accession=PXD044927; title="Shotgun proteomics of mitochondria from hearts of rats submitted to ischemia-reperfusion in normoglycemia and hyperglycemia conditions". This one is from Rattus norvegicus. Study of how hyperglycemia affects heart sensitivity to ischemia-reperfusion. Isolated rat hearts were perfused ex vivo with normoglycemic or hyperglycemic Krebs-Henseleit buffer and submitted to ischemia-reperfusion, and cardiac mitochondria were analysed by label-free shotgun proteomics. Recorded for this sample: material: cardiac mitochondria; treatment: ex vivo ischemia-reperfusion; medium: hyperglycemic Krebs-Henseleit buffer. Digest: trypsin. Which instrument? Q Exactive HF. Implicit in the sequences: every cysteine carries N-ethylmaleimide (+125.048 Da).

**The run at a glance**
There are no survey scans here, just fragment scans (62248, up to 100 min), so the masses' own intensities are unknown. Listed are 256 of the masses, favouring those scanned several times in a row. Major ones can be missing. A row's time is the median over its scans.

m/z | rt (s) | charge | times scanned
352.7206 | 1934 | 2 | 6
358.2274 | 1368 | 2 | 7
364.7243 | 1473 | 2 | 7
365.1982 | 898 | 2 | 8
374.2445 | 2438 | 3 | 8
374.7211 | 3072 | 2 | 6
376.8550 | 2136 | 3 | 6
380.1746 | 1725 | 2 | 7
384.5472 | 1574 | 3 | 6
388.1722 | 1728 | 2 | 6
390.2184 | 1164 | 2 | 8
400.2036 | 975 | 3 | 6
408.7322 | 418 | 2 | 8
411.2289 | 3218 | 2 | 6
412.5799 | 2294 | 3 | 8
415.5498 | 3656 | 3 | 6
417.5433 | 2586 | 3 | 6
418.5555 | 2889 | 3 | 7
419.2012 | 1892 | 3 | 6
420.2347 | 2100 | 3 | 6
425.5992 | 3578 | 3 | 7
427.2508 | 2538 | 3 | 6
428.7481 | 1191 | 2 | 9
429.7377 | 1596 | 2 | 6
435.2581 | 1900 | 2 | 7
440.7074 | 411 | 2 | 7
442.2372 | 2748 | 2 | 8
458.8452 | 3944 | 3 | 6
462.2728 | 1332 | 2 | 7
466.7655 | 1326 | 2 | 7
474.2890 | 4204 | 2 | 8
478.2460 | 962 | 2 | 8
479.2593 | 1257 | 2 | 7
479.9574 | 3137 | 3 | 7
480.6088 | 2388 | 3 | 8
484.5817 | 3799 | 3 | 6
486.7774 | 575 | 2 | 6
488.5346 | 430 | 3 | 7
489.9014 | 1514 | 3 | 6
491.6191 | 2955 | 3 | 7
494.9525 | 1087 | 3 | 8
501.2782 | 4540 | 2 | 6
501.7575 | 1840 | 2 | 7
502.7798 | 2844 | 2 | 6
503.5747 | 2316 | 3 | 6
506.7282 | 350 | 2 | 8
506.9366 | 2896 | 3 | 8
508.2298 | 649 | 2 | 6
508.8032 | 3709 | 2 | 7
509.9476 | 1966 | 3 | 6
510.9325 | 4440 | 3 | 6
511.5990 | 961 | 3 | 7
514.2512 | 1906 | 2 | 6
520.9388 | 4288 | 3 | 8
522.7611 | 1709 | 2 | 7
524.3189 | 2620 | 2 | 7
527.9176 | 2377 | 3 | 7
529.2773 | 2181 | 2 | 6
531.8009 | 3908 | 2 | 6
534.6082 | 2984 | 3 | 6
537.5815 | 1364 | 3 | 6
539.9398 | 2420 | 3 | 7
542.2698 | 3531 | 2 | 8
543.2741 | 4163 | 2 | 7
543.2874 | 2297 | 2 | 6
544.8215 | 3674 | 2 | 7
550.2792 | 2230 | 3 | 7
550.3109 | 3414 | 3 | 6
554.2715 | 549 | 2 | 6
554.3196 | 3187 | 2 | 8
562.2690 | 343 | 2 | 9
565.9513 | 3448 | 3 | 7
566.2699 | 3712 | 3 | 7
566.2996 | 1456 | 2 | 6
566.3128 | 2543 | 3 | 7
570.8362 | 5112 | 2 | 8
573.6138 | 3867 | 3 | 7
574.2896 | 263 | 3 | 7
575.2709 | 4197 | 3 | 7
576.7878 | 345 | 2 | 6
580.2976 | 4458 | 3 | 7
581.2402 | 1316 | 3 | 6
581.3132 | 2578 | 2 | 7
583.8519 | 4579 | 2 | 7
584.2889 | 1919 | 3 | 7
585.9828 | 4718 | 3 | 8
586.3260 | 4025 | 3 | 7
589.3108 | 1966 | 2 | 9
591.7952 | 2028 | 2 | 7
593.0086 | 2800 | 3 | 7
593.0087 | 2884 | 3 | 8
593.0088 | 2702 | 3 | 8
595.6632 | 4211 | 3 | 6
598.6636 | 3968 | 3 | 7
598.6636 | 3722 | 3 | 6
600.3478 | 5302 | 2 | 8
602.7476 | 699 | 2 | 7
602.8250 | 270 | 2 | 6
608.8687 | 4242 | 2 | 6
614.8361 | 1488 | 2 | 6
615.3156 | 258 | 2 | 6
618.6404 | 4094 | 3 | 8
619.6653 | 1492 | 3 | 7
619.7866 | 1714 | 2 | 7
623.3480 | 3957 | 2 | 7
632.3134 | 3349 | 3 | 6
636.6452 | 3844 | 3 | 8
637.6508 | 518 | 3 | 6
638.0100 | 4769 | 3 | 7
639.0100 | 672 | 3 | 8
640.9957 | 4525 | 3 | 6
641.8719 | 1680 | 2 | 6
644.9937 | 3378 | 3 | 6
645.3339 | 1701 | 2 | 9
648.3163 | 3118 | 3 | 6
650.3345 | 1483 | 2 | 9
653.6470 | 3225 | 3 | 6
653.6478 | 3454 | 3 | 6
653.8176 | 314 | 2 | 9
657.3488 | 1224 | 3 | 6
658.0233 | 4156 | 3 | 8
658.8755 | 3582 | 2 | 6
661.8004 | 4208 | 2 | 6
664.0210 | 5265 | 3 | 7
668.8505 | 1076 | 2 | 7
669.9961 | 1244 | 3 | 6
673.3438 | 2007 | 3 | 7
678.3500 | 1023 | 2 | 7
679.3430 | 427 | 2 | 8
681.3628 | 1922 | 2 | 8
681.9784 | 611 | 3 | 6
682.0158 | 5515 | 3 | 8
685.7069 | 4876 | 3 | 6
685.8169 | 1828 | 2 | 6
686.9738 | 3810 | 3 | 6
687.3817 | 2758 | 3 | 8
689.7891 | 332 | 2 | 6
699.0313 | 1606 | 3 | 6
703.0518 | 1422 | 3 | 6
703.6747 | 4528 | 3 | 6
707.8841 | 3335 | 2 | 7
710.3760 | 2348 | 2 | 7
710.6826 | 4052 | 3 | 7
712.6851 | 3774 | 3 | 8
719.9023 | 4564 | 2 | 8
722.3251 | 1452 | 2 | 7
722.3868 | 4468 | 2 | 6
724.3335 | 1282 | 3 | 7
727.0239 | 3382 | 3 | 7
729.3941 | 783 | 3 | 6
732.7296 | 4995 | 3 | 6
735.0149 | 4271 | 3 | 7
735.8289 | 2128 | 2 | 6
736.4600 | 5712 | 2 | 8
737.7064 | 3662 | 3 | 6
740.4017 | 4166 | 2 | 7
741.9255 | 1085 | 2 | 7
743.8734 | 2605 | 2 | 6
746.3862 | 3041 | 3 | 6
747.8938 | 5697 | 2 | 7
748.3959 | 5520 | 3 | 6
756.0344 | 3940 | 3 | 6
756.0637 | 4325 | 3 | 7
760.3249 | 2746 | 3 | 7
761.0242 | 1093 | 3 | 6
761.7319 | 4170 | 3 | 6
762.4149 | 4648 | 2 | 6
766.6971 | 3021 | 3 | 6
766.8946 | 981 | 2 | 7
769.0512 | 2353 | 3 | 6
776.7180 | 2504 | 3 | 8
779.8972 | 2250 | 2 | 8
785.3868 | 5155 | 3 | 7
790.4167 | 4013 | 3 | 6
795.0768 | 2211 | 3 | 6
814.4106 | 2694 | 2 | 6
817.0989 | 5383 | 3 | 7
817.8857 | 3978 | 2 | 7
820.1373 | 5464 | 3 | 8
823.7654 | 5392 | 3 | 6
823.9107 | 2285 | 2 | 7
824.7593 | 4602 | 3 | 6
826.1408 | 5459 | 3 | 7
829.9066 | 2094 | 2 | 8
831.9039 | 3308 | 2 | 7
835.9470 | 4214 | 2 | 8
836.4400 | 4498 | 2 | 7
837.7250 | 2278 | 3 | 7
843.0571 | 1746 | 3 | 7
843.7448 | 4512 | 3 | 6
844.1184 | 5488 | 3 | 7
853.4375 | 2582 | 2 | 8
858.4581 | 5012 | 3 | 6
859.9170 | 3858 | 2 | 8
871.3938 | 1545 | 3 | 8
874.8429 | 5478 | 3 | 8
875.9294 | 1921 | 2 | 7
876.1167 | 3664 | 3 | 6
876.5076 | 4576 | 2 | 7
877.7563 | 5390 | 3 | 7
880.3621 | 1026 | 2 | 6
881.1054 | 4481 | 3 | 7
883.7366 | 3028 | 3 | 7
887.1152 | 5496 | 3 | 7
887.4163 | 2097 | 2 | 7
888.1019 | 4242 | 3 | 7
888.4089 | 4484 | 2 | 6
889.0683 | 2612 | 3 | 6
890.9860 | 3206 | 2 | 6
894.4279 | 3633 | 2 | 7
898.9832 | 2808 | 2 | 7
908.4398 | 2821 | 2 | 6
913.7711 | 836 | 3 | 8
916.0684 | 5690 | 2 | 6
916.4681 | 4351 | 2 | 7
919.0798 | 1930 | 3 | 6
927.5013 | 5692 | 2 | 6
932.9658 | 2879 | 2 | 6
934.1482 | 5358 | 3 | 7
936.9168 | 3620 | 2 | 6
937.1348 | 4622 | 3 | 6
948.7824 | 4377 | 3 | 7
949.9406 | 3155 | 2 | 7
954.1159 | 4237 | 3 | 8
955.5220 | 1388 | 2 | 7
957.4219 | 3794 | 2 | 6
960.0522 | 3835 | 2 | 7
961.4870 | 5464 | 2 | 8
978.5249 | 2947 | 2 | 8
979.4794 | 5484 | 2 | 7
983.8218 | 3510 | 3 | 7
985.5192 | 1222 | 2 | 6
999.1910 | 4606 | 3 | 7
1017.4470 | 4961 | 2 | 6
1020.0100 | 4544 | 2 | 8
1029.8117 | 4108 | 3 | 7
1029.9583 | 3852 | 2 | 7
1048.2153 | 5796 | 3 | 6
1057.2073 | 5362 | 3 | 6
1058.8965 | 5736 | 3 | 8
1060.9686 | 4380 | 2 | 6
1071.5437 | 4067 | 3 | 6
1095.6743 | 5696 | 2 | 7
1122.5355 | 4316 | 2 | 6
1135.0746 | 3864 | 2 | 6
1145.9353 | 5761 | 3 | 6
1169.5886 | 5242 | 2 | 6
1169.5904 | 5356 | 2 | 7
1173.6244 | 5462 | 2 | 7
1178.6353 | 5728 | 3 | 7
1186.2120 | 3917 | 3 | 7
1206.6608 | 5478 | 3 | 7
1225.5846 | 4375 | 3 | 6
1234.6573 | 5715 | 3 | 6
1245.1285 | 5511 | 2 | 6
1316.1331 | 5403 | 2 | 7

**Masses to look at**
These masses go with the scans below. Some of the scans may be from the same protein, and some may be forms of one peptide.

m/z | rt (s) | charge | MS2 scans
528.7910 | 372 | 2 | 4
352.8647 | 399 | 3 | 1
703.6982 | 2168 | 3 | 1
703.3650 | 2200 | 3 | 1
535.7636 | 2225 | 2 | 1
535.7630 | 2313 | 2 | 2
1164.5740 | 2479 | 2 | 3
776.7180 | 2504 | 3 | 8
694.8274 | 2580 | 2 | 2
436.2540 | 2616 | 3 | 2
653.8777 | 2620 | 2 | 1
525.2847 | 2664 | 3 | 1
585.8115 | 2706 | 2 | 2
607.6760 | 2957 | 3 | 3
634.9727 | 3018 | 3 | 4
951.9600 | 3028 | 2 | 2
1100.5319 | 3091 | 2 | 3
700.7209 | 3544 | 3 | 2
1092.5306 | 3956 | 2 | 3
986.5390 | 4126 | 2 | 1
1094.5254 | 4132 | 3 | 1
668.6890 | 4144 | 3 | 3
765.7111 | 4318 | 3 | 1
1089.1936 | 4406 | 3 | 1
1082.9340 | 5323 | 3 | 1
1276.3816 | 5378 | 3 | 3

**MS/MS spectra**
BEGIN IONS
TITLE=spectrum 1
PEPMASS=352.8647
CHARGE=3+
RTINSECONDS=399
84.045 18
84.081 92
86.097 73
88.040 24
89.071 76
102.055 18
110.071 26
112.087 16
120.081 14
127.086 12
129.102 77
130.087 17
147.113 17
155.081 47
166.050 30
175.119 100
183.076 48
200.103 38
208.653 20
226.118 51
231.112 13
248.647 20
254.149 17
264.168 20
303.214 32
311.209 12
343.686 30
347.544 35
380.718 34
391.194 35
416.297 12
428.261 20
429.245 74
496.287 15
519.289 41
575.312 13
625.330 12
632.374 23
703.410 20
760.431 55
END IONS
Putative IDs:
1) AQPGALKSER [0.99]
From: Medium-chain acyl-CoA ligase ACSF2, mitochondrial (Acsf2, Q499N5)
Fragment ions: immonium E-H2O at 84.045, immonium K-NH3 at 84.081, immonium L/I at 86.097, immonium E at 102.055, immonium R-NH3 at 112.087, internal PG-CO at 127.086, internal PG at 155.081, y_1 at 175.119, b_2-NH3 at 183.076, b_2 at 200.103, internal QP at 226.118, y_7+++ at 254.149, y_7++ at 380.718, y_3 at 391.194, y_8++ at 429.245, y_4 at 519.289, y_5 at 632.374, y_6 at 703.410, y_7 at 760.431

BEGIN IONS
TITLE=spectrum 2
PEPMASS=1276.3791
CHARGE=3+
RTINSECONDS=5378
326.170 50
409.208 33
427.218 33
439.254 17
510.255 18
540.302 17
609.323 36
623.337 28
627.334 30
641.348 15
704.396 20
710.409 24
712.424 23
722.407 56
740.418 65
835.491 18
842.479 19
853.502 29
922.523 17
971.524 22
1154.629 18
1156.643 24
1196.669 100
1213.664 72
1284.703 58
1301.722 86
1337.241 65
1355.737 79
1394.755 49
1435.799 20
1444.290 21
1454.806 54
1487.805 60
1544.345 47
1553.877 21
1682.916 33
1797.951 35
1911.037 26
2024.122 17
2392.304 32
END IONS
Putative IDs:
1) LPDLTTVISVDAPLPGTLLLDEVVAAGGKEQNLAQLR [0.99]
From: Medium-chain acyl-CoA ligase ACSF2, mitochondrial (Acsf2, Q499N5)
Fragment ions: b_3 at 326.170, internal PDLT at 427.218, b_4 at 439.254, b_5 at 540.302, b_6-H2O at 623.337, internal PDLTTV at 627.334, b_6 at 641.348, a_7 at 712.424, b_7-H2O at 722.407, b_7 at 740.418, b_8-H2O at 835.491, y_7 at 842.479, b_8 at 853.502, b_9-H2O at 922.523, y_8 at 971.524, b_11 at 1154.629, y_10 at 1156.643, y_23++ at 1196.669, y_11 at 1213.664, y_12 at 1284.703, y_25++ at 1301.722, y_26++ at 1337.241, y_13 at 1355.737, y_27++ at 1394.755, b_14 at 1435.799, y_28++ at 1444.290, y_14 at 1454.806, y_29++ at 1487.805, y_30++ at 1544.345, y_15 at 1553.877, y_16 at 1682.916, y_17 at 1797.951, y_18 at 1911.037, y_19 at 2024.122, y_23 at 2392.304

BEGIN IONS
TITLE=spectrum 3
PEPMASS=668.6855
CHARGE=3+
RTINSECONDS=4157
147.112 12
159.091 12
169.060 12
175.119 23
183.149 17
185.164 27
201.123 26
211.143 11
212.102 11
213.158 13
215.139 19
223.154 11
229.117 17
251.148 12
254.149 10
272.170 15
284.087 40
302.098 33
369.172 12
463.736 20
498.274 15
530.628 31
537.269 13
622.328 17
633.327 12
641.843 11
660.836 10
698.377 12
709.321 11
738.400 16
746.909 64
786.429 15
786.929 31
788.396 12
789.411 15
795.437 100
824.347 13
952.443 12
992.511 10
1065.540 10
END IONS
Putative IDs:
1) EGDLPPLW(+31.99)WHIVTRPR [0.20]
2) EGDLPPLWW(+31.99)HIVTRPR [0.20]
From: NADH dehydrogenase [ubiquinone] 1 beta subcomplex subunit 9 (Ndufb9, B5DER0), if the peptide is right
Fragment ions (first sequence): immonium W at 159.091, b_2-H2O at 169.060, y_1 at 175.119, internal LP-CO at 183.149, internal IV-CO at 185.164, internal VT at 201.123, internal LP at 211.143, internal IV at 213.158, internal HI-CO at 223.154, internal DL at 229.117, internal HI at 251.148, y_2 at 272.170, b_3-H2O at 284.087, b_3 at 302.098, y_9-NH3++ at 633.327, y_9++ at 641.843, y_11-NH3++ at 738.400, y_11++ at 746.909, y_12-H2O++ at 786.429, y_12-NH3++ at 786.929, y_12++ at 795.437

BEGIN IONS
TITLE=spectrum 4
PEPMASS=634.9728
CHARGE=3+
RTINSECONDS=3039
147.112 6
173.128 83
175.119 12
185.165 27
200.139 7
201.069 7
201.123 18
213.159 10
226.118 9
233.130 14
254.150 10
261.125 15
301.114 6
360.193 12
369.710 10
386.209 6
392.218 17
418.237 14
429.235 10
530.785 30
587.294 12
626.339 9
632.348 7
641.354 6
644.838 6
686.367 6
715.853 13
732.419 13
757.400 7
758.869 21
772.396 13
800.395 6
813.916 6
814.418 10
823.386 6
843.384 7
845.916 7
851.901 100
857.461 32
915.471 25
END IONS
Putative IDs:
1) TVGECLDATAQRFPNR [0.90]
From: Medium-chain acyl-CoA ligase ACSF2, mitochondrial (Acsf2, Q499N5)
Fragment ions: a_2 at 173.128, y_1 at 175.119, b_2 at 201.123, y_3 at 386.209, y_9++ at 530.785, y_11++ at 644.838, y_12++ at 758.869, y_13++ at 823.386, y_14-NH3++ at 843.384, y_14++ at 851.901
Another precursor seems to contribute: VIM(+15.99)ITGDNKGTAVAICR (3+), giving b_2 at 213.159, b_3 at 360.193, y_4 at 587.294, y_5 at 686.367, y_6 at 757.400, y_8 at 915.471

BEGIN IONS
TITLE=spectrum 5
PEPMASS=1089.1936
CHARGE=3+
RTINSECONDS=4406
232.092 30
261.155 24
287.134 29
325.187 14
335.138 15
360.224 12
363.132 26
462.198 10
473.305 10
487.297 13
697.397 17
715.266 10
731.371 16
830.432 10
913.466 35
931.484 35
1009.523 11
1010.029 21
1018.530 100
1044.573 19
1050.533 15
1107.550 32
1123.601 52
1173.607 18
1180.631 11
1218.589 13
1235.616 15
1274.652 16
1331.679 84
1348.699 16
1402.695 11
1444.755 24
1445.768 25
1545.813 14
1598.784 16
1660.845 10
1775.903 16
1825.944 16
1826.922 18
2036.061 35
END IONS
Putative IDs:
1) SSGMVDCTNPLPIGGLSYIQGHTDSHLVNK [0.99]
From: Medium-chain acyl-CoA ligase ACSF2, mitochondrial (Acsf2, Q499N5)
Fragment ions: b_3 at 232.092, y_2 at 261.155, internal NPL at 325.187, a_4 at 335.138, y_3 at 360.224, b_4 at 363.132, b_5 at 462.198, y_4 at 473.305, y_6 at 697.397, y_8 at 913.466, y_19-H2O++ at 1009.523, y_19-NH3++ at 1010.029, y_19++ at 1018.530, y_9 at 1050.533, y_10 at 1107.550, y_21++ at 1123.601, y_22++ at 1180.631, y_11-NH3 at 1218.589, y_11 at 1235.616, y_12-NH3 at 1331.679, y_12 at 1348.699, y_25++ at 1402.695, y_14 at 1598.784, y_17 at 1825.944, y_19 at 2036.061

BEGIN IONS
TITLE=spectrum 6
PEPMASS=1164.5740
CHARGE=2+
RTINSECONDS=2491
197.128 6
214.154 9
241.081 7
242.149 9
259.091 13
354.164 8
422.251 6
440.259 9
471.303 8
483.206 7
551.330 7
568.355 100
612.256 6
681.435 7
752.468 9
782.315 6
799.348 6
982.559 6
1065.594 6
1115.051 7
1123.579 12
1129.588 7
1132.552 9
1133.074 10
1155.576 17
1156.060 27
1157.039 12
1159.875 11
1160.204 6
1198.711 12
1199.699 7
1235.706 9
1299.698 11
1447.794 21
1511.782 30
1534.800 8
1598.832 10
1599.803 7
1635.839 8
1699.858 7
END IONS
Putative IDs:
1) QLEEETSPDGIM(+15.99)TEALPPARK [0.99]
From: NADH dehydrogenase [ubiquinone] 1 beta subcomplex subunit 9 (Ndufb9, B5DER0)
Fragment ions: a_2 at 214.154, internal EE-H2O at 241.081, b_2 at 242.149, internal EE at 259.091, b_3-NH3 at 354.164, internal PPAR at 422.251, y_4 at 471.303, b_4-NH3 at 483.206, y_5-NH3 at 551.330, y_5 at 568.355, b_5-NH3 at 612.256, y_6 at 681.435, y_7 at 752.468, b_7-H2O at 799.348, y_9 at 982.559, y_10-CH4SO at 1065.594, y_10 at 1129.588, precursor-H2O++ at 1155.576, precursor-NH3++ at 1156.060, y_12-CH4SO at 1235.706, y_12 at 1299.698, y_14 at 1511.782, y_15 at 1598.832, y_16 at 1699.858

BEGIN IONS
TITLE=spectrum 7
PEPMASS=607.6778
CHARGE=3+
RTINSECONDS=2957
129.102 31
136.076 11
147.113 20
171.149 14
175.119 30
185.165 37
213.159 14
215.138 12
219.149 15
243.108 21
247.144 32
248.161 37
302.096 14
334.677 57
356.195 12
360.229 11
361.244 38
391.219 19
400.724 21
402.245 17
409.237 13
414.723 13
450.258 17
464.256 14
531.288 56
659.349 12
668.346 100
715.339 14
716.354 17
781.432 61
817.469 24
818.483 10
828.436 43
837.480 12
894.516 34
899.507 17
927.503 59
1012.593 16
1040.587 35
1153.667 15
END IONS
Putative IDs:
1) FPNREALVIIHENIR [0.99]
From: Medium-chain acyl-CoA ligase ACSF2, mitochondrial (Acsf2, Q499N5)
Fragment ions: y_1 at 175.119, internal LV-CO at 185.165, internal LV at 213.159, y_5++ at 334.677, y_6++ at 391.219, y_3 at 402.245, b_7++ at 414.723, b_8++ at 464.256, y_4 at 531.288, y_5 at 668.346, y_6 at 781.432, b_7 at 828.436, y_14++ at 837.480, y_7 at 894.516, a_8 at 899.507, b_8 at 927.503, a_9 at 1012.593, b_9 at 1040.587, b_10 at 1153.667

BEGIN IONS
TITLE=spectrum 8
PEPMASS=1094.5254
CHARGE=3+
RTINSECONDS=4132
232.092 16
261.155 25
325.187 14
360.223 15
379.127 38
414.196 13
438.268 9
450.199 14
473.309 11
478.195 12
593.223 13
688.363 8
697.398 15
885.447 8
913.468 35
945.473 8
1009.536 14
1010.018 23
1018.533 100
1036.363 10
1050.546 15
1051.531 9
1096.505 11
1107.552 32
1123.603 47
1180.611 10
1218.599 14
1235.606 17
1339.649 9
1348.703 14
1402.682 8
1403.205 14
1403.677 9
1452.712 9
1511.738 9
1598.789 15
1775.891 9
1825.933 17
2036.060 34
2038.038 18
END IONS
Compared with scan 5, the neutral mass is about 16.00 Da heavier. Shared peaks include scan 5's y_12, y_14, y_17, y_19, y_19++, y_21++, y_22++ and y_25++. Shifted by that mass: scan 5's b_4 to 379.127, b_5 to 478.195.
Putative IDs:
1) SSGM(+15.99)VDCTNPLPIGGLSYIQGHTDSHLVNK [0.99]
From: Medium-chain acyl-CoA ligase ACSF2, mitochondrial (Acsf2, Q499N5)
Fragment ions: b_3 at 232.092, y_2 at 261.155, internal NPL at 325.187, y_3 at 360.223, b_4 at 379.127, b_5-CH4SO at 414.196, internal PIGGL at 438.268, a_5 at 450.199, y_4 at 473.309, b_5 at 478.195, b_6 at 593.223, y_6 at 697.398, y_8 at 913.468, y_19-H2O++ at 1009.536, y_19-NH3++ at 1010.018, y_19++ at 1018.533, b_9 at 1036.363, y_9 at 1050.546, y_10 at 1107.552, y_21++ at 1123.603, y_22++ at 1180.611, y_11-NH3 at 1218.599, y_11 at 1235.606, y_12 at 1348.703, y_25++ at 1402.682, y_13 at 1511.738, y_14 at 1598.789, y_17 at 1825.933, y_19 at 2036.060

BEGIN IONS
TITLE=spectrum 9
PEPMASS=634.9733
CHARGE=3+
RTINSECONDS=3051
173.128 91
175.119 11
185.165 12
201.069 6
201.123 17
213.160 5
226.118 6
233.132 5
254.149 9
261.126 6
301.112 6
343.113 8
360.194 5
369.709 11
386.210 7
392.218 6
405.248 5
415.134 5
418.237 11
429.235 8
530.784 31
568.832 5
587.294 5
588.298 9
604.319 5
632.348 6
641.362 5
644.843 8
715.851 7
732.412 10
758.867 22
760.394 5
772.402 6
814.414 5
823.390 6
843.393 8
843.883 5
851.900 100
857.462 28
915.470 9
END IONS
Same precursor as scan 4 and at about the same time. Shared peaks include that scan's b_2, y_1, y_3, y_9++, y_11++, y_12++, y_13++ and y_14++.
Putative IDs:
1) TVGECLDATAQRFPNR [0.99]
From: Medium-chain acyl-CoA ligase ACSF2, mitochondrial (Acsf2, Q499N5)
Fragment ions: a_2 at 173.128, y_1 at 175.119, b_2 at 201.123, y_3 at 386.210, y_9++ at 530.784, y_10++ at 588.298, y_11++ at 644.843, y_12++ at 758.867, y_13++ at 823.390, y_14-NH3++ at 843.393, y_14++ at 851.900

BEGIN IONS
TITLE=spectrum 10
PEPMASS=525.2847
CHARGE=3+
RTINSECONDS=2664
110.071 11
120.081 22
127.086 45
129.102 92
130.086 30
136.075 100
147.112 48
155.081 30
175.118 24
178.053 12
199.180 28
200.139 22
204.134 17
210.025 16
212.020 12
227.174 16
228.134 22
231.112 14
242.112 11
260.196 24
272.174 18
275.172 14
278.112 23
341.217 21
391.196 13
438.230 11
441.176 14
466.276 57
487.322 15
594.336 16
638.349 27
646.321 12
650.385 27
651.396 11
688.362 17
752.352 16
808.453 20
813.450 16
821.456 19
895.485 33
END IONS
Putative IDs:
1) QFKTQQYYNILK [0.90]
From: Medium-chain acyl-CoA ligase ACSF2, mitochondrial (Acsf2, Q499N5)
Fragment ions: immonium F at 120.081, y_1-H2O at 129.102, y_1-NH3 at 130.086, immonium Y at 136.075, y_1 at 147.112, y_2 at 260.196, internal NIL at 341.217, internal YNI at 391.196, internal YYN at 441.176, y_4 at 487.322, y_5 at 650.385, y_6 at 813.450
Another precursor seems to contribute: GPSGLLSYAGK (2+), giving b_2 at 155.081, y_2 at 204.134, b_3 at 242.112, y_3 at 275.172, y_4 at 438.230, y_6 at 638.349, y_8 at 808.453, y_9 at 895.485

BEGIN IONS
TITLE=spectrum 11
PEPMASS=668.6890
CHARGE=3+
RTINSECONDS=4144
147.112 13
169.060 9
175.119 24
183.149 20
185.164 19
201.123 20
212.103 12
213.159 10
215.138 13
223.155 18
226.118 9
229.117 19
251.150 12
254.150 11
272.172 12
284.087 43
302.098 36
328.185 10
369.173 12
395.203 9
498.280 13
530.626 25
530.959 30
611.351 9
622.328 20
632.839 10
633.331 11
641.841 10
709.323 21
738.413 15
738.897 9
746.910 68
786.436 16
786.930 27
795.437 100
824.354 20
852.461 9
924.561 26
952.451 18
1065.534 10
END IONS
Putative IDs:
1) EGDLPPLW(+31.99)WHIVTRPR [0.20]
2) EGDLPPLWW(+31.99)HIVTRPR [0.20]
From: NADH dehydrogenase [ubiquinone] 1 beta subcomplex subunit 9 (Ndufb9, B5DER0), if the peptide is right
Fragment ions (first sequence): b_2-H2O at 169.060, y_1 at 175.119, internal IV-CO at 185.164, internal VT at 201.123, internal IV at 213.159, internal HI-CO at 223.155, internal DL at 229.117, internal HI at 251.150, y_2 at 272.172, b_3-H2O at 284.087, b_3 at 302.098, y_9-H2O++ at 632.839, y_9-NH3++ at 633.331, y_9++ at 641.841, y_11++ at 746.910, y_12-H2O++ at 786.436, y_12-NH3++ at 786.930, y_12++ at 795.437

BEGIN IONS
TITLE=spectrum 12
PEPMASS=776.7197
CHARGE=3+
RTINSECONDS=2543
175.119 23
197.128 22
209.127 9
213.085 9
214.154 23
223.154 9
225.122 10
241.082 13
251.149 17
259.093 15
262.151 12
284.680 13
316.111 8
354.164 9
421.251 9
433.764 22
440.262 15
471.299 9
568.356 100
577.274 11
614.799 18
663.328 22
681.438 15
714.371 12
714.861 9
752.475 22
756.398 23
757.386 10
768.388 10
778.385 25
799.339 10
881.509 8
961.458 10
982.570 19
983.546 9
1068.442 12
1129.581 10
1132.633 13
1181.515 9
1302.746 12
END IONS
The same neutral mass as scan 6, in a different charge state. The peaks in common include scan 6's y_4, y_5, y_6, y_7 and y_9.
Putative IDs:
1) QLEEETSPDGIM(+15.99)TEALPPARK [0.90]
From: NADH dehydrogenase [ubiquinone] 1 beta subcomplex subunit 9 (Ndufb9, B5DER0)
Fragment ions: internal PD at 213.085, a_2 at 214.154, b_2-NH3 at 225.122, internal EE-H2O at 241.082, internal EE at 259.093, y_5++ at 284.680, b_3-NH3 at 354.164, y_4 at 471.299, y_5 at 568.356, y_6 at 681.438, y_7 at 752.475, y_14++ at 756.398, b_7-H2O at 799.339, y_8 at 881.509, y_9 at 982.570, b_10-H2O at 1068.442, b_11-H2O at 1181.515

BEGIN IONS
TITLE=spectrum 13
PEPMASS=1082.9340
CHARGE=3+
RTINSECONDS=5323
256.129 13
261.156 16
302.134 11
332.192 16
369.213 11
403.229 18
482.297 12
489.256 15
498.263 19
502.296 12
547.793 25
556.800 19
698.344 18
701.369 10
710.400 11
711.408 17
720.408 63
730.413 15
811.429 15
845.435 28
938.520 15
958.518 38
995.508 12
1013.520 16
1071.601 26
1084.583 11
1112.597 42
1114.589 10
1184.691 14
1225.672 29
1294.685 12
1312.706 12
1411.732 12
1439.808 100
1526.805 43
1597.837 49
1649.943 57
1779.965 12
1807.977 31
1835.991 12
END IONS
Putative IDs:
1) SERLPDLTTVISVDAPLPGTLLLDEVVAAGGK [0.99]
From: Medium-chain acyl-CoA ligase ACSF2, mitochondrial (Acsf2, Q499N5)
Fragment ions: internal PGT at 256.129, y_3 at 261.156, internal SVD at 302.134, y_4 at 332.192, internal LPGT at 369.213, y_5 at 403.229, internal PGTLL at 482.297, b_9-H2O++ at 498.263, y_6 at 502.296, b_10-H2O++ at 547.793, b_10++ at 556.800, b_6 at 698.344, y_15-H2O++ at 711.408, y_15++ at 720.408, y_8 at 730.413, b_7 at 811.429, y_9 at 845.435, y_10 at 958.518, b_9-H2O at 995.508, b_9 at 1013.520, y_11 at 1071.601, b_10 at 1112.597, y_12 at 1184.691, b_11 at 1225.672, b_12-H2O at 1294.685, b_12 at 1312.706, y_15 at 1439.808, b_14 at 1526.805, b_15 at 1597.837, y_17 at 1649.943, b_17 at 1807.977, y_19 at 1835.991

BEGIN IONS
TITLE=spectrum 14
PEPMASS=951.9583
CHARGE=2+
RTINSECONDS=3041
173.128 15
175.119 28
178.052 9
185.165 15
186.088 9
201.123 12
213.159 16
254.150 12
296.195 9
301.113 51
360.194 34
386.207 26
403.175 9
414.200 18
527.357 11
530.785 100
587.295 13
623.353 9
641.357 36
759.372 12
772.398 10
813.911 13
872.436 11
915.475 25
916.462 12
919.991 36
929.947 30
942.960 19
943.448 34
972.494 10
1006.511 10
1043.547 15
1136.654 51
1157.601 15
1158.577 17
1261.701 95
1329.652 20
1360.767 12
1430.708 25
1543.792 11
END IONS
Same neutral mass as scan 9, in a different charge state and at about the same time. The peaks in common include scan 9's b_2, y_1, y_3 and y_9++.
Putative IDs:
1) TVGECLDATAQRFPNR [0.90]
From: Medium-chain acyl-CoA ligase ACSF2, mitochondrial (Acsf2, Q499N5)
Fragment ions: a_2 at 173.128, y_1 at 175.119, b_2 at 201.123, y_3 at 386.207, y_9++ at 530.785, precursor-H2O++ at 942.960, precursor-NH3++ at 943.448, y_8-NH3 at 972.494, y_9-NH3 at 1043.547, y_10-H2O at 1157.601, y_10-NH3 at 1158.577
Another precursor seems to contribute: VIM(+15.99)ITGDNKGTAVAICR (2+), giving b_2 at 213.159, b_3 at 360.194, y_2 at 403.175, y_4 at 587.295, y_8 at 915.475, y_12 at 1329.652, y_13 at 1430.708, y_14 at 1543.792

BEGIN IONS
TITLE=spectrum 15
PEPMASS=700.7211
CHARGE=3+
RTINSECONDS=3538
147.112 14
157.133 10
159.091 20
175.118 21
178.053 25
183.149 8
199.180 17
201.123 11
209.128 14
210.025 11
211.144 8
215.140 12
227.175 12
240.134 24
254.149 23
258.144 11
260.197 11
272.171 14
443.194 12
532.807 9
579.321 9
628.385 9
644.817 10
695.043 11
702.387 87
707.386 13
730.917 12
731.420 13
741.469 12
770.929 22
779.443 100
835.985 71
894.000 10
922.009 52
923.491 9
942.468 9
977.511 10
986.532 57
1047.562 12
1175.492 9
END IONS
Putative IDs:
1) KEGDLPPLWWHIVTRPR [0.99]
From: NADH dehydrogenase [ubiquinone] 1 beta subcomplex subunit 9 (Ndufb9, B5DER0)
Fragment ions: immonium W at 159.091, y_1 at 175.118, internal LP-CO at 183.149, internal VT at 201.123, internal LP at 211.144, b_2-H2O at 240.134, b_2 at 258.144, y_2 at 272.171, y_8++ at 532.807, y_5 at 628.385, precursor-NH3+++ at 695.043, y_11++ at 730.917, y_11++ isotope at 731.420, y_6 at 741.469, y_12-NH3++ at 770.929, y_12++ at 779.443, y_13++ at 835.985, y_15++ at 922.009, y_16++ at 986.532

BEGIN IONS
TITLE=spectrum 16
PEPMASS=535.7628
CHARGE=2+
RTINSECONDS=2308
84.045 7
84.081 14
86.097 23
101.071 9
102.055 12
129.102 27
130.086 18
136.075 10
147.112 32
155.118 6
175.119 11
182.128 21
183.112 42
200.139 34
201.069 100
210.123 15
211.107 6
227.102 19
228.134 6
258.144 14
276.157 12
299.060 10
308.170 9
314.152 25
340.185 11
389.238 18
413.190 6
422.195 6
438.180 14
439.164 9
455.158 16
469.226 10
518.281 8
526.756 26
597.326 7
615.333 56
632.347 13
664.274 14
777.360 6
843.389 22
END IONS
Putative IDs:
1) QVCPELEK [0.99]
From: Medium-chain acyl-CoA ligase ACSF2, mitochondrial (Acsf2, Q499N5)
Fragment ions: immonium E-H2O at 84.045, immonium K-NH3 at 84.081, immonium L/I at 86.097, a_1 at 101.071, immonium E at 102.055, y_1-H2O at 129.102, y_1-NH3 at 130.086, y_1 at 147.112, a_2 at 200.139, b_2-H2O at 210.123, b_2-NH3 at 211.107, internal PE at 227.102, b_2 at 228.134, y_2-H2O at 258.144, y_2 at 276.157, y_5++ at 308.170, internal PEL at 340.185, y_3 at 389.238, y_6-H2O++ at 413.190, y_6++ at 422.195, b_3-H2O at 438.180, b_3-NH3 at 439.164, internal CPE at 455.158, internal PELE at 469.226, y_4 at 518.281, precursor-H2O++ at 526.756, y_5-H2O at 597.326, y_5 at 615.333, b_5-H2O at 664.274, b_6-H2O at 777.360, y_6 at 843.389

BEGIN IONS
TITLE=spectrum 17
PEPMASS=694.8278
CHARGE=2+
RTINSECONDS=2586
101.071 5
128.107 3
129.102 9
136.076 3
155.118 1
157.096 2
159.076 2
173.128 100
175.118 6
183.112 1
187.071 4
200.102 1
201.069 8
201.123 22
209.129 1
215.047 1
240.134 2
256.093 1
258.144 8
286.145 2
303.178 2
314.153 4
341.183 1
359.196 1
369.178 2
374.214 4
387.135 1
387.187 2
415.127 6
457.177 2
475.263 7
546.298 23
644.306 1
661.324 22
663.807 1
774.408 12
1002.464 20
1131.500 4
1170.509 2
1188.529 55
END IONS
Putative IDs:
1) TVGECLDATAQR [0.99]
From: Medium-chain acyl-CoA ligase ACSF2, mitochondrial (Acsf2, Q499N5)
Fragment ions: immonium Q at 101.071, internal VG-CO at 129.102, internal VG at 157.096, internal GE-CO at 159.076, a_2 at 173.128, y_1 at 175.118, b_2-H2O at 183.112, internal GE at 187.071, internal AQ at 200.102, b_2 at 201.123, b_3-H2O at 240.134, b_3 at 258.144, y_2 at 303.178, b_4-H2O at 369.178, y_3 at 374.214, b_4 at 387.187, internal GEC at 415.127, internal CLD at 457.177, y_4 at 475.263, y_5 at 546.298, y_11++ at 644.306, y_6 at 661.324, y_7 at 774.408, y_8 at 1002.464, y_9 at 1131.500, y_10-H2O at 1170.509, y_10 at 1188.529

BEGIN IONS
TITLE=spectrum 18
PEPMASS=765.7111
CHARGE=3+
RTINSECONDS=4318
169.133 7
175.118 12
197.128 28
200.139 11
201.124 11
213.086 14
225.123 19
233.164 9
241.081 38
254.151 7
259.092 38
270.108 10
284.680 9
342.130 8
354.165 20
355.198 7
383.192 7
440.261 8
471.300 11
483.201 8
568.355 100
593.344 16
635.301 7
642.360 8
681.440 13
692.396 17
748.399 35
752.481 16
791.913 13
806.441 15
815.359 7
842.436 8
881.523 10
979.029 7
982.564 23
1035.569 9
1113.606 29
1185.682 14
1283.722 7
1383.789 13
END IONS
Relative to scan 6, this peptide measures about 33.02 Da lighter. The peaks in common include scan 6's y_4, y_5, y_6, y_7 and y_9.
Putative IDs:
1) (-17.03)-QLEEETSPDGIMTEALPPARK [0.99]
From: NADH dehydrogenase [ubiquinone] 1 beta subcomplex subunit 9 (Ndufb9, B5DER0)
Fragment ions: a_2 at 197.128, internal PD at 213.086, b_2 at 225.123, internal EE-H2O at 241.081, internal EE at 259.092, internal PDG at 270.108, y_5++ at 284.680, b_3 at 354.165, internal PDGI at 383.192, y_4 at 471.300, b_4 at 483.201, y_5 at 568.355, y_12++ at 642.360, y_6 at 681.440, y_14++ at 748.399, y_7 at 752.481, y_15++ at 791.913, y_16++ at 842.436, y_8 at 881.523, y_9 at 982.564, y_10 at 1113.606, y_12 at 1283.722

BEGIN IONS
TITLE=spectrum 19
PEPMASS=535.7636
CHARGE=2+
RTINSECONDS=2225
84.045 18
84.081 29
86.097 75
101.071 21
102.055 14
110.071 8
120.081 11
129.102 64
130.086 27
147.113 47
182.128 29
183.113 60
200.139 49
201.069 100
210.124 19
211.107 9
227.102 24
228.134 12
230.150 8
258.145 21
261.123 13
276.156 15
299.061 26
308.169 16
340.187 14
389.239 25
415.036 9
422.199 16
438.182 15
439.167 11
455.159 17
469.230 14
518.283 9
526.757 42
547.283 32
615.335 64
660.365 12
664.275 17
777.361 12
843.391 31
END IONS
Same precursor as scan 16. Shared peaks include scan 16's y_1, y_2, y_3, y_4, y_5, y_5++, y_6 and y_6++.
Putative IDs:
1) QVCPELEK [0.99]
From: Medium-chain acyl-CoA ligase ACSF2, mitochondrial (Acsf2, Q499N5)
Fragment ions: immonium E-H2O at 84.045, immonium K-NH3 at 84.081, immonium L/I at 86.097, a_1 at 101.071, immonium E at 102.055, y_1-H2O at 129.102, y_1-NH3 at 130.086, y_1 at 147.113, a_2 at 200.139, b_2-H2O at 210.124, b_2-NH3 at 211.107, internal PE at 227.102, b_2 at 228.134, y_2-H2O at 258.145, y_2 at 276.156, y_5++ at 308.169, internal PEL at 340.187, y_3 at 389.239, y_6++ at 422.199, b_3-H2O at 438.182, b_3-NH3 at 439.167, internal CPE at 455.159, internal PELE at 469.230, y_4 at 518.283, precursor-H2O++ at 526.757, y_5 at 615.335, b_5-H2O at 664.275, b_6-H2O at 777.361, y_6 at 843.391

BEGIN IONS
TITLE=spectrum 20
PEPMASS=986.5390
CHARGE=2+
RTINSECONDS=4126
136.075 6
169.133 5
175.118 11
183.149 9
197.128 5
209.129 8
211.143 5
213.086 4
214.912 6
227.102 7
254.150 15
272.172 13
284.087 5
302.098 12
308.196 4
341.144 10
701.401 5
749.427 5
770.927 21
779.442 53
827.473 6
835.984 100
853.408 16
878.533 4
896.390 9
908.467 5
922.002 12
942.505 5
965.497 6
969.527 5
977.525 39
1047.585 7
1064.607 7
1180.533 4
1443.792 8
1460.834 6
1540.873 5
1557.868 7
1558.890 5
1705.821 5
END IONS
Relative to scan 15, this peptide measures about 128.08 Da lighter. Shared peaks include that scan's y_1, y_2, y_12++, y_13++ and y_15++.
Putative IDs:
1) EGDLPPLWWHIVTRPR [0.90]
From: NADH dehydrogenase [ubiquinone] 1 beta subcomplex subunit 9 (Ndufb9, B5DER0)
Fragment ions: y_1 at 175.118, internal LP-CO at 183.149, internal LP at 211.143, y_2 at 272.172, b_3-H2O at 284.087, b_3 at 302.098, internal LPP at 308.196, y_12-NH3++ at 770.927, y_12++ at 779.442, y_13-NH3++ at 827.473, y_13++ at 835.984, y_7 at 878.533, y_15++ at 922.002, precursor-H2O++ at 977.525, y_8-NH3 at 1047.585, y_8 at 1064.607, y_11-NH3 at 1443.792, y_11 at 1460.834, y_12 at 1557.868

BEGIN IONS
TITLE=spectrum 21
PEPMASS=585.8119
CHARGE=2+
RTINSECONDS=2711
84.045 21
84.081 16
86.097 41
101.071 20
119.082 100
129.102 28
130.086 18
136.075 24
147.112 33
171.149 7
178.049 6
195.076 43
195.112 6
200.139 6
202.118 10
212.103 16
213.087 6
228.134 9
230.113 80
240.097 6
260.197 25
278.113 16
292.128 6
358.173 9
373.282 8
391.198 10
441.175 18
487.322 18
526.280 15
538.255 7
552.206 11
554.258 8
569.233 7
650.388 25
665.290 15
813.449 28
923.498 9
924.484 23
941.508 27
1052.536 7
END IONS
Relative to scan 10, this peptide measures about 403.22 Da lighter. The peaks in common include that scan's y_1, y_2, y_4, y_5 and y_6.
Putative IDs:
1) TQQYYNILK [0.99]
From: Medium-chain acyl-CoA ligase ACSF2, mitochondrial (Acsf2, Q499N5)
Fragment ions: immonium Q-NH3 at 84.045, immonium K-NH3 at 84.081, immonium L/I at 86.097, immonium Q at 101.071, y_1-H2O at 129.102, y_1-NH3 at 130.086, immonium Y at 136.075, y_1 at 147.112, internal NI-CO at 200.139, a_2 at 202.118, b_2-H2O at 212.103, b_2-NH3 at 213.087, internal NI at 228.134, b_2 at 230.113, y_2 at 260.197, internal YN at 278.113, internal QY at 292.128, b_3 at 358.173, y_3 at 373.282, internal YNI at 391.198, internal YYN at 441.175, y_4 at 487.322, internal YYNI at 554.258, internal QYYN at 569.233, y_5 at 650.388, y_6 at 813.449, y_7-NH3 at 924.484, y_7 at 941.508, y_8-NH3 at 1052.536

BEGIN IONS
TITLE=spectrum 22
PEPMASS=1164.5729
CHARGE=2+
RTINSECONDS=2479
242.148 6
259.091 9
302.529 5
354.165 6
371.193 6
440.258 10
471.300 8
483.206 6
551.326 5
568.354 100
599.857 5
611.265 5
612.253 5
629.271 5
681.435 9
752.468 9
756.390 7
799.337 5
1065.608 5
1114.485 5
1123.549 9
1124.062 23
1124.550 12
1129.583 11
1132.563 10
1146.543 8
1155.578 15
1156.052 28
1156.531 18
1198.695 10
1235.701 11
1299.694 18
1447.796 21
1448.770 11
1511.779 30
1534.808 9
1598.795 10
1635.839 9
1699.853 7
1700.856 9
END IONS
Same precursor as scan 6 and at about the same time. The peaks in common include scan 6's y_4, y_5, y_6, y_7, y_10, y_12, y_14 and y_16.
Putative IDs:
1) QLEEETSPDGIM(+15.99)TEALPPARK [0.99]
From: NADH dehydrogenase [ubiquinone] 1 beta subcomplex subunit 9 (Ndufb9, B5DER0)
Fragment ions: b_2 at 242.148, internal EE at 259.091, b_3-NH3 at 354.165, b_3 at 371.193, y_4 at 471.300, b_4-NH3 at 483.206, y_5-NH3 at 551.326, y_5 at 568.354, b_5-H2O at 611.265, b_5-NH3 at 612.253, b_5 at 629.271, y_6 at 681.435, y_7 at 752.468, y_14++ at 756.390, b_7-H2O at 799.337, y_10 at 1129.583, precursor-CH4SO++ at 1132.563, precursor-NH3++ at 1156.052, y_12-CH4SO at 1235.701, y_12 at 1299.694, y_14 at 1511.779, y_15-CH4SO at 1534.808, y_15 at 1598.795, y_16 at 1699.853, y_16 isotope at 1700.856

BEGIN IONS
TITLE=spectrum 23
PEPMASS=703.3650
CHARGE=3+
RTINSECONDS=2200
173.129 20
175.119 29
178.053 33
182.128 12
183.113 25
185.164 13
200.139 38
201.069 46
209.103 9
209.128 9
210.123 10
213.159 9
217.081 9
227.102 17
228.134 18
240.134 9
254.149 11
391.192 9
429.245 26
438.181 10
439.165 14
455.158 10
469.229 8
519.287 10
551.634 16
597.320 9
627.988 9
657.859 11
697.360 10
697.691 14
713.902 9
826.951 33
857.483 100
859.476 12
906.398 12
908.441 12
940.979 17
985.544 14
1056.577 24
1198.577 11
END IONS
Against scan 19, this peptide measures about 1037.56 Da heavier. The peaks in common include that scan's b_2. Shifted by that mass, divided by the ion's charge: that scan's y_5++ to 826.951 (y_15++ here), y_6++ to 940.979 (y_16++ here).
Putative IDs:
1) QVCPELEKAQPGALKSER [0.99]
From: Medium-chain acyl-CoA ligase ACSF2, mitochondrial (Acsf2, Q499N5)
Fragment ions: y_1 at 175.119, a_2 at 200.139, b_2-H2O at 210.123, internal SE at 217.081, internal PE at 227.102, b_2 at 228.134, y_3 at 391.192, y_8++ at 429.245, b_3-H2O at 438.181, b_3-NH3 at 439.165, internal CPE at 455.158, internal PELE at 469.229, y_4 at 519.287, y_15+++ at 551.634, internal PELEK at 597.320, precursor-H2O+++ at 697.360, precursor-NH3+++ at 697.691, y_13++ at 713.902, y_15++ at 826.951, y_8 at 857.483, b_7-H2O at 906.398, y_16++ at 940.979, y_9 at 985.544, y_10 at 1056.577

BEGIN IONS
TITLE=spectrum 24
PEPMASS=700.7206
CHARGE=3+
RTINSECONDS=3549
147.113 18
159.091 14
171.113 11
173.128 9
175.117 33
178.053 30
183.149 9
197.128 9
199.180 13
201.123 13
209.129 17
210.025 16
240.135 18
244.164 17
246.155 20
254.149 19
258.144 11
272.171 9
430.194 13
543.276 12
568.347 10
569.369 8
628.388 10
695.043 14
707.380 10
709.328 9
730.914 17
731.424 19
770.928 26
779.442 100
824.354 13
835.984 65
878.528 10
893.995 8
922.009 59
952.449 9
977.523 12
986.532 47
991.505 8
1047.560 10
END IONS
Same precursor as scan 15 and at about the same time. The peaks in common include that scan's y_1, y_2, y_5, y_11++, y_12++, y_13++, y_15++ and y_16++.
Putative IDs:
1) KEGDLPPLWWHIVTRPR [0.99]
From: NADH dehydrogenase [ubiquinone] 1 beta subcomplex subunit 9 (Ndufb9, B5DER0)
Fragment ions: immonium W at 159.091, internal VT-CO at 173.128, y_1 at 175.117, internal VT at 201.123, b_2-H2O at 240.135, b_2 at 258.144, y_2 at 272.171, b_4 at 430.194, b_5 at 543.276, y_5 at 628.388, precursor-NH3+++ at 695.043, y_11++ at 730.914, y_12-NH3++ at 770.928, y_12++ at 779.442, y_13++ at 835.984, y_7 at 878.528, y_15++ at 922.009, y_16-H2O++ at 977.523, y_16++ at 986.532

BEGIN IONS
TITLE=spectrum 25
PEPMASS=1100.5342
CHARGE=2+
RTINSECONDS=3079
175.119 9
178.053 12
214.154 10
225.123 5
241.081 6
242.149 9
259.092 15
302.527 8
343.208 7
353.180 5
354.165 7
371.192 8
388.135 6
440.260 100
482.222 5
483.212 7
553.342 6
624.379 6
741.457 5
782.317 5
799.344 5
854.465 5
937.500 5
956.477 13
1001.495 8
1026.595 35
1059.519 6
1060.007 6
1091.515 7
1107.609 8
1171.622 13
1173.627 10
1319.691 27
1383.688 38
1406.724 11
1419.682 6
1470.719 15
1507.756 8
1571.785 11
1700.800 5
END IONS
Compared with scan 22, the neutral mass is about 128.08 Da lighter. Recurring here: scan 22's b_2 and b_3. Shifted by that mass: that scan's y_7 to 624.379 (y_6 here), y_10 to 1001.495 (y_9 here), y_12 to 1171.622 (y_11 here), y_14 to 1383.688 (y_13 here), y_15 to 1470.719 (y_14 here).
Putative IDs:
1) QLEEETSPDGIM(+15.99)TEALPPAR [0.90]
From: NADH dehydrogenase [ubiquinone] 1 beta subcomplex subunit 9 (Ndufb9, B5DER0)
Fragment ions: y_1 at 175.119, a_2 at 214.154, b_2-NH3 at 225.123, internal EE-H2O at 241.081, b_2 at 242.149, internal EE at 259.092, y_3 at 343.208, b_3-H2O at 353.180, b_3-NH3 at 354.165, b_3 at 371.192, internal EEE at 388.135, y_4 at 440.260, b_4-H2O at 482.222, b_4-NH3 at 483.212, y_5 at 553.342, y_6 at 624.379, b_7-H2O at 799.344, y_8 at 854.465, y_9 at 1001.495, precursor-H2O++ at 1091.515, y_11-CH4SO at 1107.609, y_11 at 1171.622, y_13-CH4SO at 1319.691, y_13 at 1383.688, y_14-CH4SO at 1406.724, y_14 at 1470.719, y_15 at 1571.785, y_16 at 1700.800

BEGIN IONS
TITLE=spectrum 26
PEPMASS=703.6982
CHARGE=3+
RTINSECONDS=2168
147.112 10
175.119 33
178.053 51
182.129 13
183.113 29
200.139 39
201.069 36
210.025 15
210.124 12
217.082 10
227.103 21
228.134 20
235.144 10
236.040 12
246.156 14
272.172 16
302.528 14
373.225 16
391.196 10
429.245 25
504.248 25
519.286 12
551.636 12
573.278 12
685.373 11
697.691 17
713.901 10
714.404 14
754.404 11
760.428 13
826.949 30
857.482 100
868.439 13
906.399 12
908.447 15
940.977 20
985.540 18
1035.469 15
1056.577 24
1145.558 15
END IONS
Putative IDs:
1) QVCPELEKAQPGALKSER via the M+1 peak [0.99]
From: Medium-chain acyl-CoA ligase ACSF2, mitochondrial (Acsf2, Q499N5)
Fragment ions: y_1 at 175.119, a_2 at 200.139, b_2-H2O at 210.124, internal SE at 217.082, internal PE at 227.103, b_2 at 228.134, y_3 at 391.196, y_8++ at 429.245, y_4 at 519.286, y_15+++ at 551.636, precursor-NH3+++ at 697.691, y_13++ at 713.901, y_13++ isotope at 714.404, y_7 at 760.428, y_15++ at 826.949, y_8 at 857.482, b_7-H2O at 906.399, y_16++ at 940.977, y_9 at 985.540, y_10 at 1056.577

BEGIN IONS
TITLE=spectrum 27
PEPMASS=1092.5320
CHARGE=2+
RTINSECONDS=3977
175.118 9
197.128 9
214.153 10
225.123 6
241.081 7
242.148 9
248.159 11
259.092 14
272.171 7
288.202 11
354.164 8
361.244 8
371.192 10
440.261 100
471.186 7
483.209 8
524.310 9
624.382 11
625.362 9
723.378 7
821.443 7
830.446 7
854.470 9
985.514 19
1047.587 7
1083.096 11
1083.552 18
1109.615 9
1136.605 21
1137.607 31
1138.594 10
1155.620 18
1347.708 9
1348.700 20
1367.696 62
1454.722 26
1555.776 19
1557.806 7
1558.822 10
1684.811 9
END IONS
Relative to scan 25, the neutral mass is about 16.00 Da lighter. The peaks in common include scan 25's b_2, b_3, y_1, y_4, y_6 and y_8. Shifted by that mass: that scan's y_9 to 985.514, y_11 to 1155.620, y_13 to 1367.696, y_14 to 1454.722, y_15 to 1555.776.
Putative IDs:
1) QLEEETSPDGIMTEALPPAR [0.99]
From: NADH dehydrogenase [ubiquinone] 1 beta subcomplex subunit 9 (Ndufb9, B5DER0)
Fragment ions: y_1 at 175.118, a_2 at 214.153, b_2-NH3 at 225.123, internal EE-H2O at 241.081, b_2 at 242.148, internal EE at 259.092, b_3-NH3 at 354.164, b_3 at 371.192, y_4 at 440.261, b_4-NH3 at 483.209, y_6 at 624.382, y_8 at 854.470, y_9 at 985.514, y_11-H2O at 1137.607, y_11-NH3 at 1138.594, y_11 at 1155.620, y_13 at 1367.696, y_14 at 1454.722, y_15 at 1555.776, y_16 at 1684.811

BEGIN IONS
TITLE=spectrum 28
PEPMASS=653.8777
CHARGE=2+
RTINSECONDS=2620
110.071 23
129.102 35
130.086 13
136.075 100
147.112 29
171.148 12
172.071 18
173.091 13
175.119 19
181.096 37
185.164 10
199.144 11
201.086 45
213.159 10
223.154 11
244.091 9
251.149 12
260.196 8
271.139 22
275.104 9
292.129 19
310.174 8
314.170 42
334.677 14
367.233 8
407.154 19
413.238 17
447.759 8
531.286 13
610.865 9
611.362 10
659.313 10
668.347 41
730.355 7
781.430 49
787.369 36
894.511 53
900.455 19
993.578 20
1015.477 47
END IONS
Compared with scan 7, this peptide measures about 514.27 Da lighter. The peaks in common include scan 7's y_1, y_4, y_5, y_5++, y_6 and y_7. Moved by the same mass: that scan's b_7 to 314.170 (b_3 here), b_8 to 413.238 (b_4 here).
Putative IDs:
1) EALVIIHENIR [0.99]
From: Medium-chain acyl-CoA ligase ACSF2, mitochondrial (Acsf2, Q499N5)
Fragment ions: immonium H at 110.071, a_2 at 173.091, y_1 at 175.119, b_2 at 201.086, b_3 at 314.170, y_5++ at 334.677, b_4 at 413.238, y_7++ at 447.759, y_4 at 531.286, y_5 at 668.347, y_6 at 781.430, y_7 at 894.511, y_8 at 993.578
Another precursor seems to contribute: YQDLGAYYSAR (2+), giving b_2 at 292.129, b_3 at 407.154, y_5 at 659.313, y_7 at 787.369, y_8 at 900.455, y_9 at 1015.477

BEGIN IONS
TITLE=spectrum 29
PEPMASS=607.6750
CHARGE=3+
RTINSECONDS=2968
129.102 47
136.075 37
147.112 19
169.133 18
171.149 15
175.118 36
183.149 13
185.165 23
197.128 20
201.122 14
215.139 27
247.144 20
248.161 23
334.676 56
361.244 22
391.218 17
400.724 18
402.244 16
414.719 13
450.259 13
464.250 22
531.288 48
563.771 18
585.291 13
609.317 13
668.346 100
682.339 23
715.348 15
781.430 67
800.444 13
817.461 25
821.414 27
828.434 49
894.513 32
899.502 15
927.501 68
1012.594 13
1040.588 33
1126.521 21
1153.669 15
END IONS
Same precursor as scan 7 and at about the same time. Shared peaks include scan 7's y_1, y_3, y_4, y_5, y_5++, y_6, y_6++ and y_7.
Putative IDs:
1) FPNREALVIIHENIR [0.99]
From: Medium-chain acyl-CoA ligase ACSF2, mitochondrial (Acsf2, Q499N5)
Fragment ions: y_1 at 175.118, y_5++ at 334.676, y_6++ at 391.218, y_3 at 402.244, b_7++ at 414.719, b_8++ at 464.250, y_4 at 531.288, y_5 at 668.346, b_6 at 715.348, y_6 at 781.430, a_7 at 800.444, b_7 at 828.434, y_7 at 894.513, a_8 at 899.502, b_8 at 927.501, a_9 at 1012.594, b_9 at 1040.588, b_10 at 1153.669

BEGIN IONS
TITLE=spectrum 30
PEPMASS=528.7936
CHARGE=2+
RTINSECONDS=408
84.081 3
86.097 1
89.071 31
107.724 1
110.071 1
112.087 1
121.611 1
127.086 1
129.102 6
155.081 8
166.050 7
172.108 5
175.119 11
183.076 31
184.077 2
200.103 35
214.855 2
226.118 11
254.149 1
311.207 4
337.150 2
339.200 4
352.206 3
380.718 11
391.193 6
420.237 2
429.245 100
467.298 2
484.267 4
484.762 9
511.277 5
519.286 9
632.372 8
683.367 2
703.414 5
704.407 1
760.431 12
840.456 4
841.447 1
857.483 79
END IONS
Same neutral mass as scan 1, at another charge and at about the same time. Shared peaks include that scan's y_1, y_3, y_4, y_5, y_6, y_7, y_7++ and y_8++.
Putative IDs:
1) AQPGALKSER [0.99]
From: Medium-chain acyl-CoA ligase ACSF2, mitochondrial (Acsf2, Q499N5)
Fragment ions: immonium K-NH3 at 84.081, immonium L/I at 86.097, immonium R-NH3 at 112.087, internal PG-CO at 127.086, internal PG at 155.081, a_2 at 172.108, y_1 at 175.119, b_2-NH3 at 183.076, b_2-NH3 isotope at 184.077, b_2 at 200.103, internal QP at 226.118, b_4-NH3 at 337.150, internal PGAL at 339.200, y_6++ at 352.206, y_7++ at 380.718, y_3 at 391.193, y_8-H2O++ at 420.237, y_8++ at 429.245, internal PGALK at 467.298, y_9-H2O++ at 484.267, y_9-NH3++ at 484.762, y_4 at 519.286, y_5 at 632.372, y_6 at 703.414, y_7 at 760.431, y_8-NH3 at 840.456, y_8 at 857.483

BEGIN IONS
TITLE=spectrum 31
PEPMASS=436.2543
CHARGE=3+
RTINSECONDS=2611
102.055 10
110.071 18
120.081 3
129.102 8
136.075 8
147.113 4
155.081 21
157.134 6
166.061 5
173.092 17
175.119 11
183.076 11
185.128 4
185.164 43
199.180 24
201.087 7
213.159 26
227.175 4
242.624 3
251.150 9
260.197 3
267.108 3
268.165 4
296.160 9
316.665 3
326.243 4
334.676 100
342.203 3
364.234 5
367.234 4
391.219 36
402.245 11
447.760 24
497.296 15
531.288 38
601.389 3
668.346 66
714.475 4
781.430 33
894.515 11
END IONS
The same neutral mass as scan 28, at another charge and at about the same time. The peaks in common include that scan's b_2, y_1, y_4, y_5, y_5++, y_6, y_7 and y_7++.
Putative IDs:
1) EALVIIHENIR [0.99]
From: Medium-chain acyl-CoA ligase ACSF2, mitochondrial (Acsf2, Q499N5)
Fragment ions: a_1 at 102.055, immonium H at 110.071, internal AL-CO at 157.134, a_2 at 173.092, y_1 at 175.119, b_2-H2O at 183.076, internal AL at 185.128, internal LV-CO at 185.164, internal II-CO at 199.180, b_2 at 201.087, internal LV at 213.159, internal II at 227.175, internal IH at 251.150, internal HE at 267.108, b_3-H2O at 296.160, internal LVI at 326.243, y_5++ at 334.676, internal IIH at 364.234, y_6++ at 391.219, y_3 at 402.245, y_7++ at 447.760, y_8++ at 497.296, y_4 at 531.288, y_5 at 668.346, y_6 at 781.430, y_7 at 894.515

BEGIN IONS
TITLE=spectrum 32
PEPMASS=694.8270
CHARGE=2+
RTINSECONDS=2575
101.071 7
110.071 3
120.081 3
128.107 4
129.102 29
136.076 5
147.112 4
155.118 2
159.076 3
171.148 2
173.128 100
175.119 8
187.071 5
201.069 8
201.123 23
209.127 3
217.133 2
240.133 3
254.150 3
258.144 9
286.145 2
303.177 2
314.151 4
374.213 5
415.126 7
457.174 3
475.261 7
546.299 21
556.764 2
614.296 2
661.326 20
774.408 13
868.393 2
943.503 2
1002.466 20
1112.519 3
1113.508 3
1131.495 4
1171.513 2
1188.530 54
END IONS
The same precursor as scan 17 and at about the same time. Recurring here: scan 17's y_2, y_3, y_4, y_5, y_6, y_7, y_8 and y_10.
Putative IDs:
1) TVGECLDATAQR [0.99]
From: Medium-chain acyl-CoA ligase ACSF2, mitochondrial (Acsf2, Q499N5)
Fragment ions: immonium Q at 101.071, internal GE-CO at 159.076, a_2 at 173.128, y_1 at 175.119, internal GE at 187.071, b_2 at 201.123, b_3-H2O at 240.133, b_3 at 258.144, y_2 at 303.177, y_3 at 374.213, internal GEC at 415.126, internal CLD at 457.174, y_4 at 475.261, y_5 at 546.299, y_6 at 661.326, y_7 at 774.408, y_8 at 1002.466, y_10 at 1188.530

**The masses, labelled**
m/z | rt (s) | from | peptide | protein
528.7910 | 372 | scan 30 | AQPGALKSER | Acsf2
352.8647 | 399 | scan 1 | AQPGALKSER | Acsf2
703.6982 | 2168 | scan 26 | QVCPELEKAQPGALKSER via the M+1 peak | Acsf2
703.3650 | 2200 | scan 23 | QVCPELEKAQPGALKSER | Acsf2
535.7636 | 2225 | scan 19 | QVCPELEK | Acsf2
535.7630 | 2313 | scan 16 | QVCPELEK | Acsf2
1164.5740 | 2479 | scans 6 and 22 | QLEEETSPDGIM(+15.99)TEALPPARK | Ndufb9
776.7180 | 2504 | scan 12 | QLEEETSPDGIM(+15.99)TEALPPARK | Ndufb9
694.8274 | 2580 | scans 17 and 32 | TVGECLDATAQR | Acsf2
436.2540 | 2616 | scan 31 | EALVIIHENIR | Acsf2
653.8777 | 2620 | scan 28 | EALVIIHENIR | Acsf2
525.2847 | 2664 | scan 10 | QFKTQQYYNILK | Acsf2
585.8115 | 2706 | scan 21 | TQQYYNILK | Acsf2
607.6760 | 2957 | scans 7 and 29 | FPNREALVIIHENIR | Acsf2
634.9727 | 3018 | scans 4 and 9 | TVGECLDATAQRFPNR | Acsf2
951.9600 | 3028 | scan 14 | TVGECLDATAQRFPNR | Acsf2
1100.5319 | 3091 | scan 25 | QLEEETSPDGIM(+15.99)TEALPPAR | Ndufb9
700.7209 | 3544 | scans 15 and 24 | KEGDLPPLWWHIVTRPR | Ndufb9
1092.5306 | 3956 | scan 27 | QLEEETSPDGIMTEALPPAR | Ndufb9
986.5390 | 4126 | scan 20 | EGDLPPLWWHIVTRPR | Ndufb9
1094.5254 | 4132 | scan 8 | SSGM(+15.99)VDCTNPLPIGGLSYIQGHTDSHLVNK | Acsf2
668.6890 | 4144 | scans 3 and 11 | EGDLPPLW(+31.99)WHIVTRPR (only a guess) | Ndufb9, if the peptide is right
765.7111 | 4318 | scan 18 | (-17.03)-QLEEETSPDGIMTEALPPARK | Ndufb9
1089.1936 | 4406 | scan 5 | SSGMVDCTNPLPIGGLSYIQGHTDSHLVNK | Acsf2
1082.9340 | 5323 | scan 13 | SERLPDLTTVISVDAPLPGTLLLDEVVAAGGK | Acsf2
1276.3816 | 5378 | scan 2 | LPDLTTVISVDAPLPGTLLLDEVVAAGGKEQNLAQLR | Acsf2

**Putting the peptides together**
- Scans 1, 2, 4, 5, 7, 8, 9, 10, 13, 14, 16, 17, 19, 21, 23, 26, 28, 29, 30, 31 and 32: 12 peptides of Medium-chain acyl-CoA ligase ACSF2, mitochondrial (Acsf2, Q499N5). These scans cover residues 43-99 and 180-246 of its 615 residues.
- Scans 6, 12, 15, 18, 20, 22, 24, 25 and 27: 4 peptides of NADH dehydrogenase [ubiquinone] 1 beta subcomplex subunit 9 (Ndufb9, B5DER0). These scans cover residues 139-175 of its 179 residues. Scans 3 and 11 may belong here too.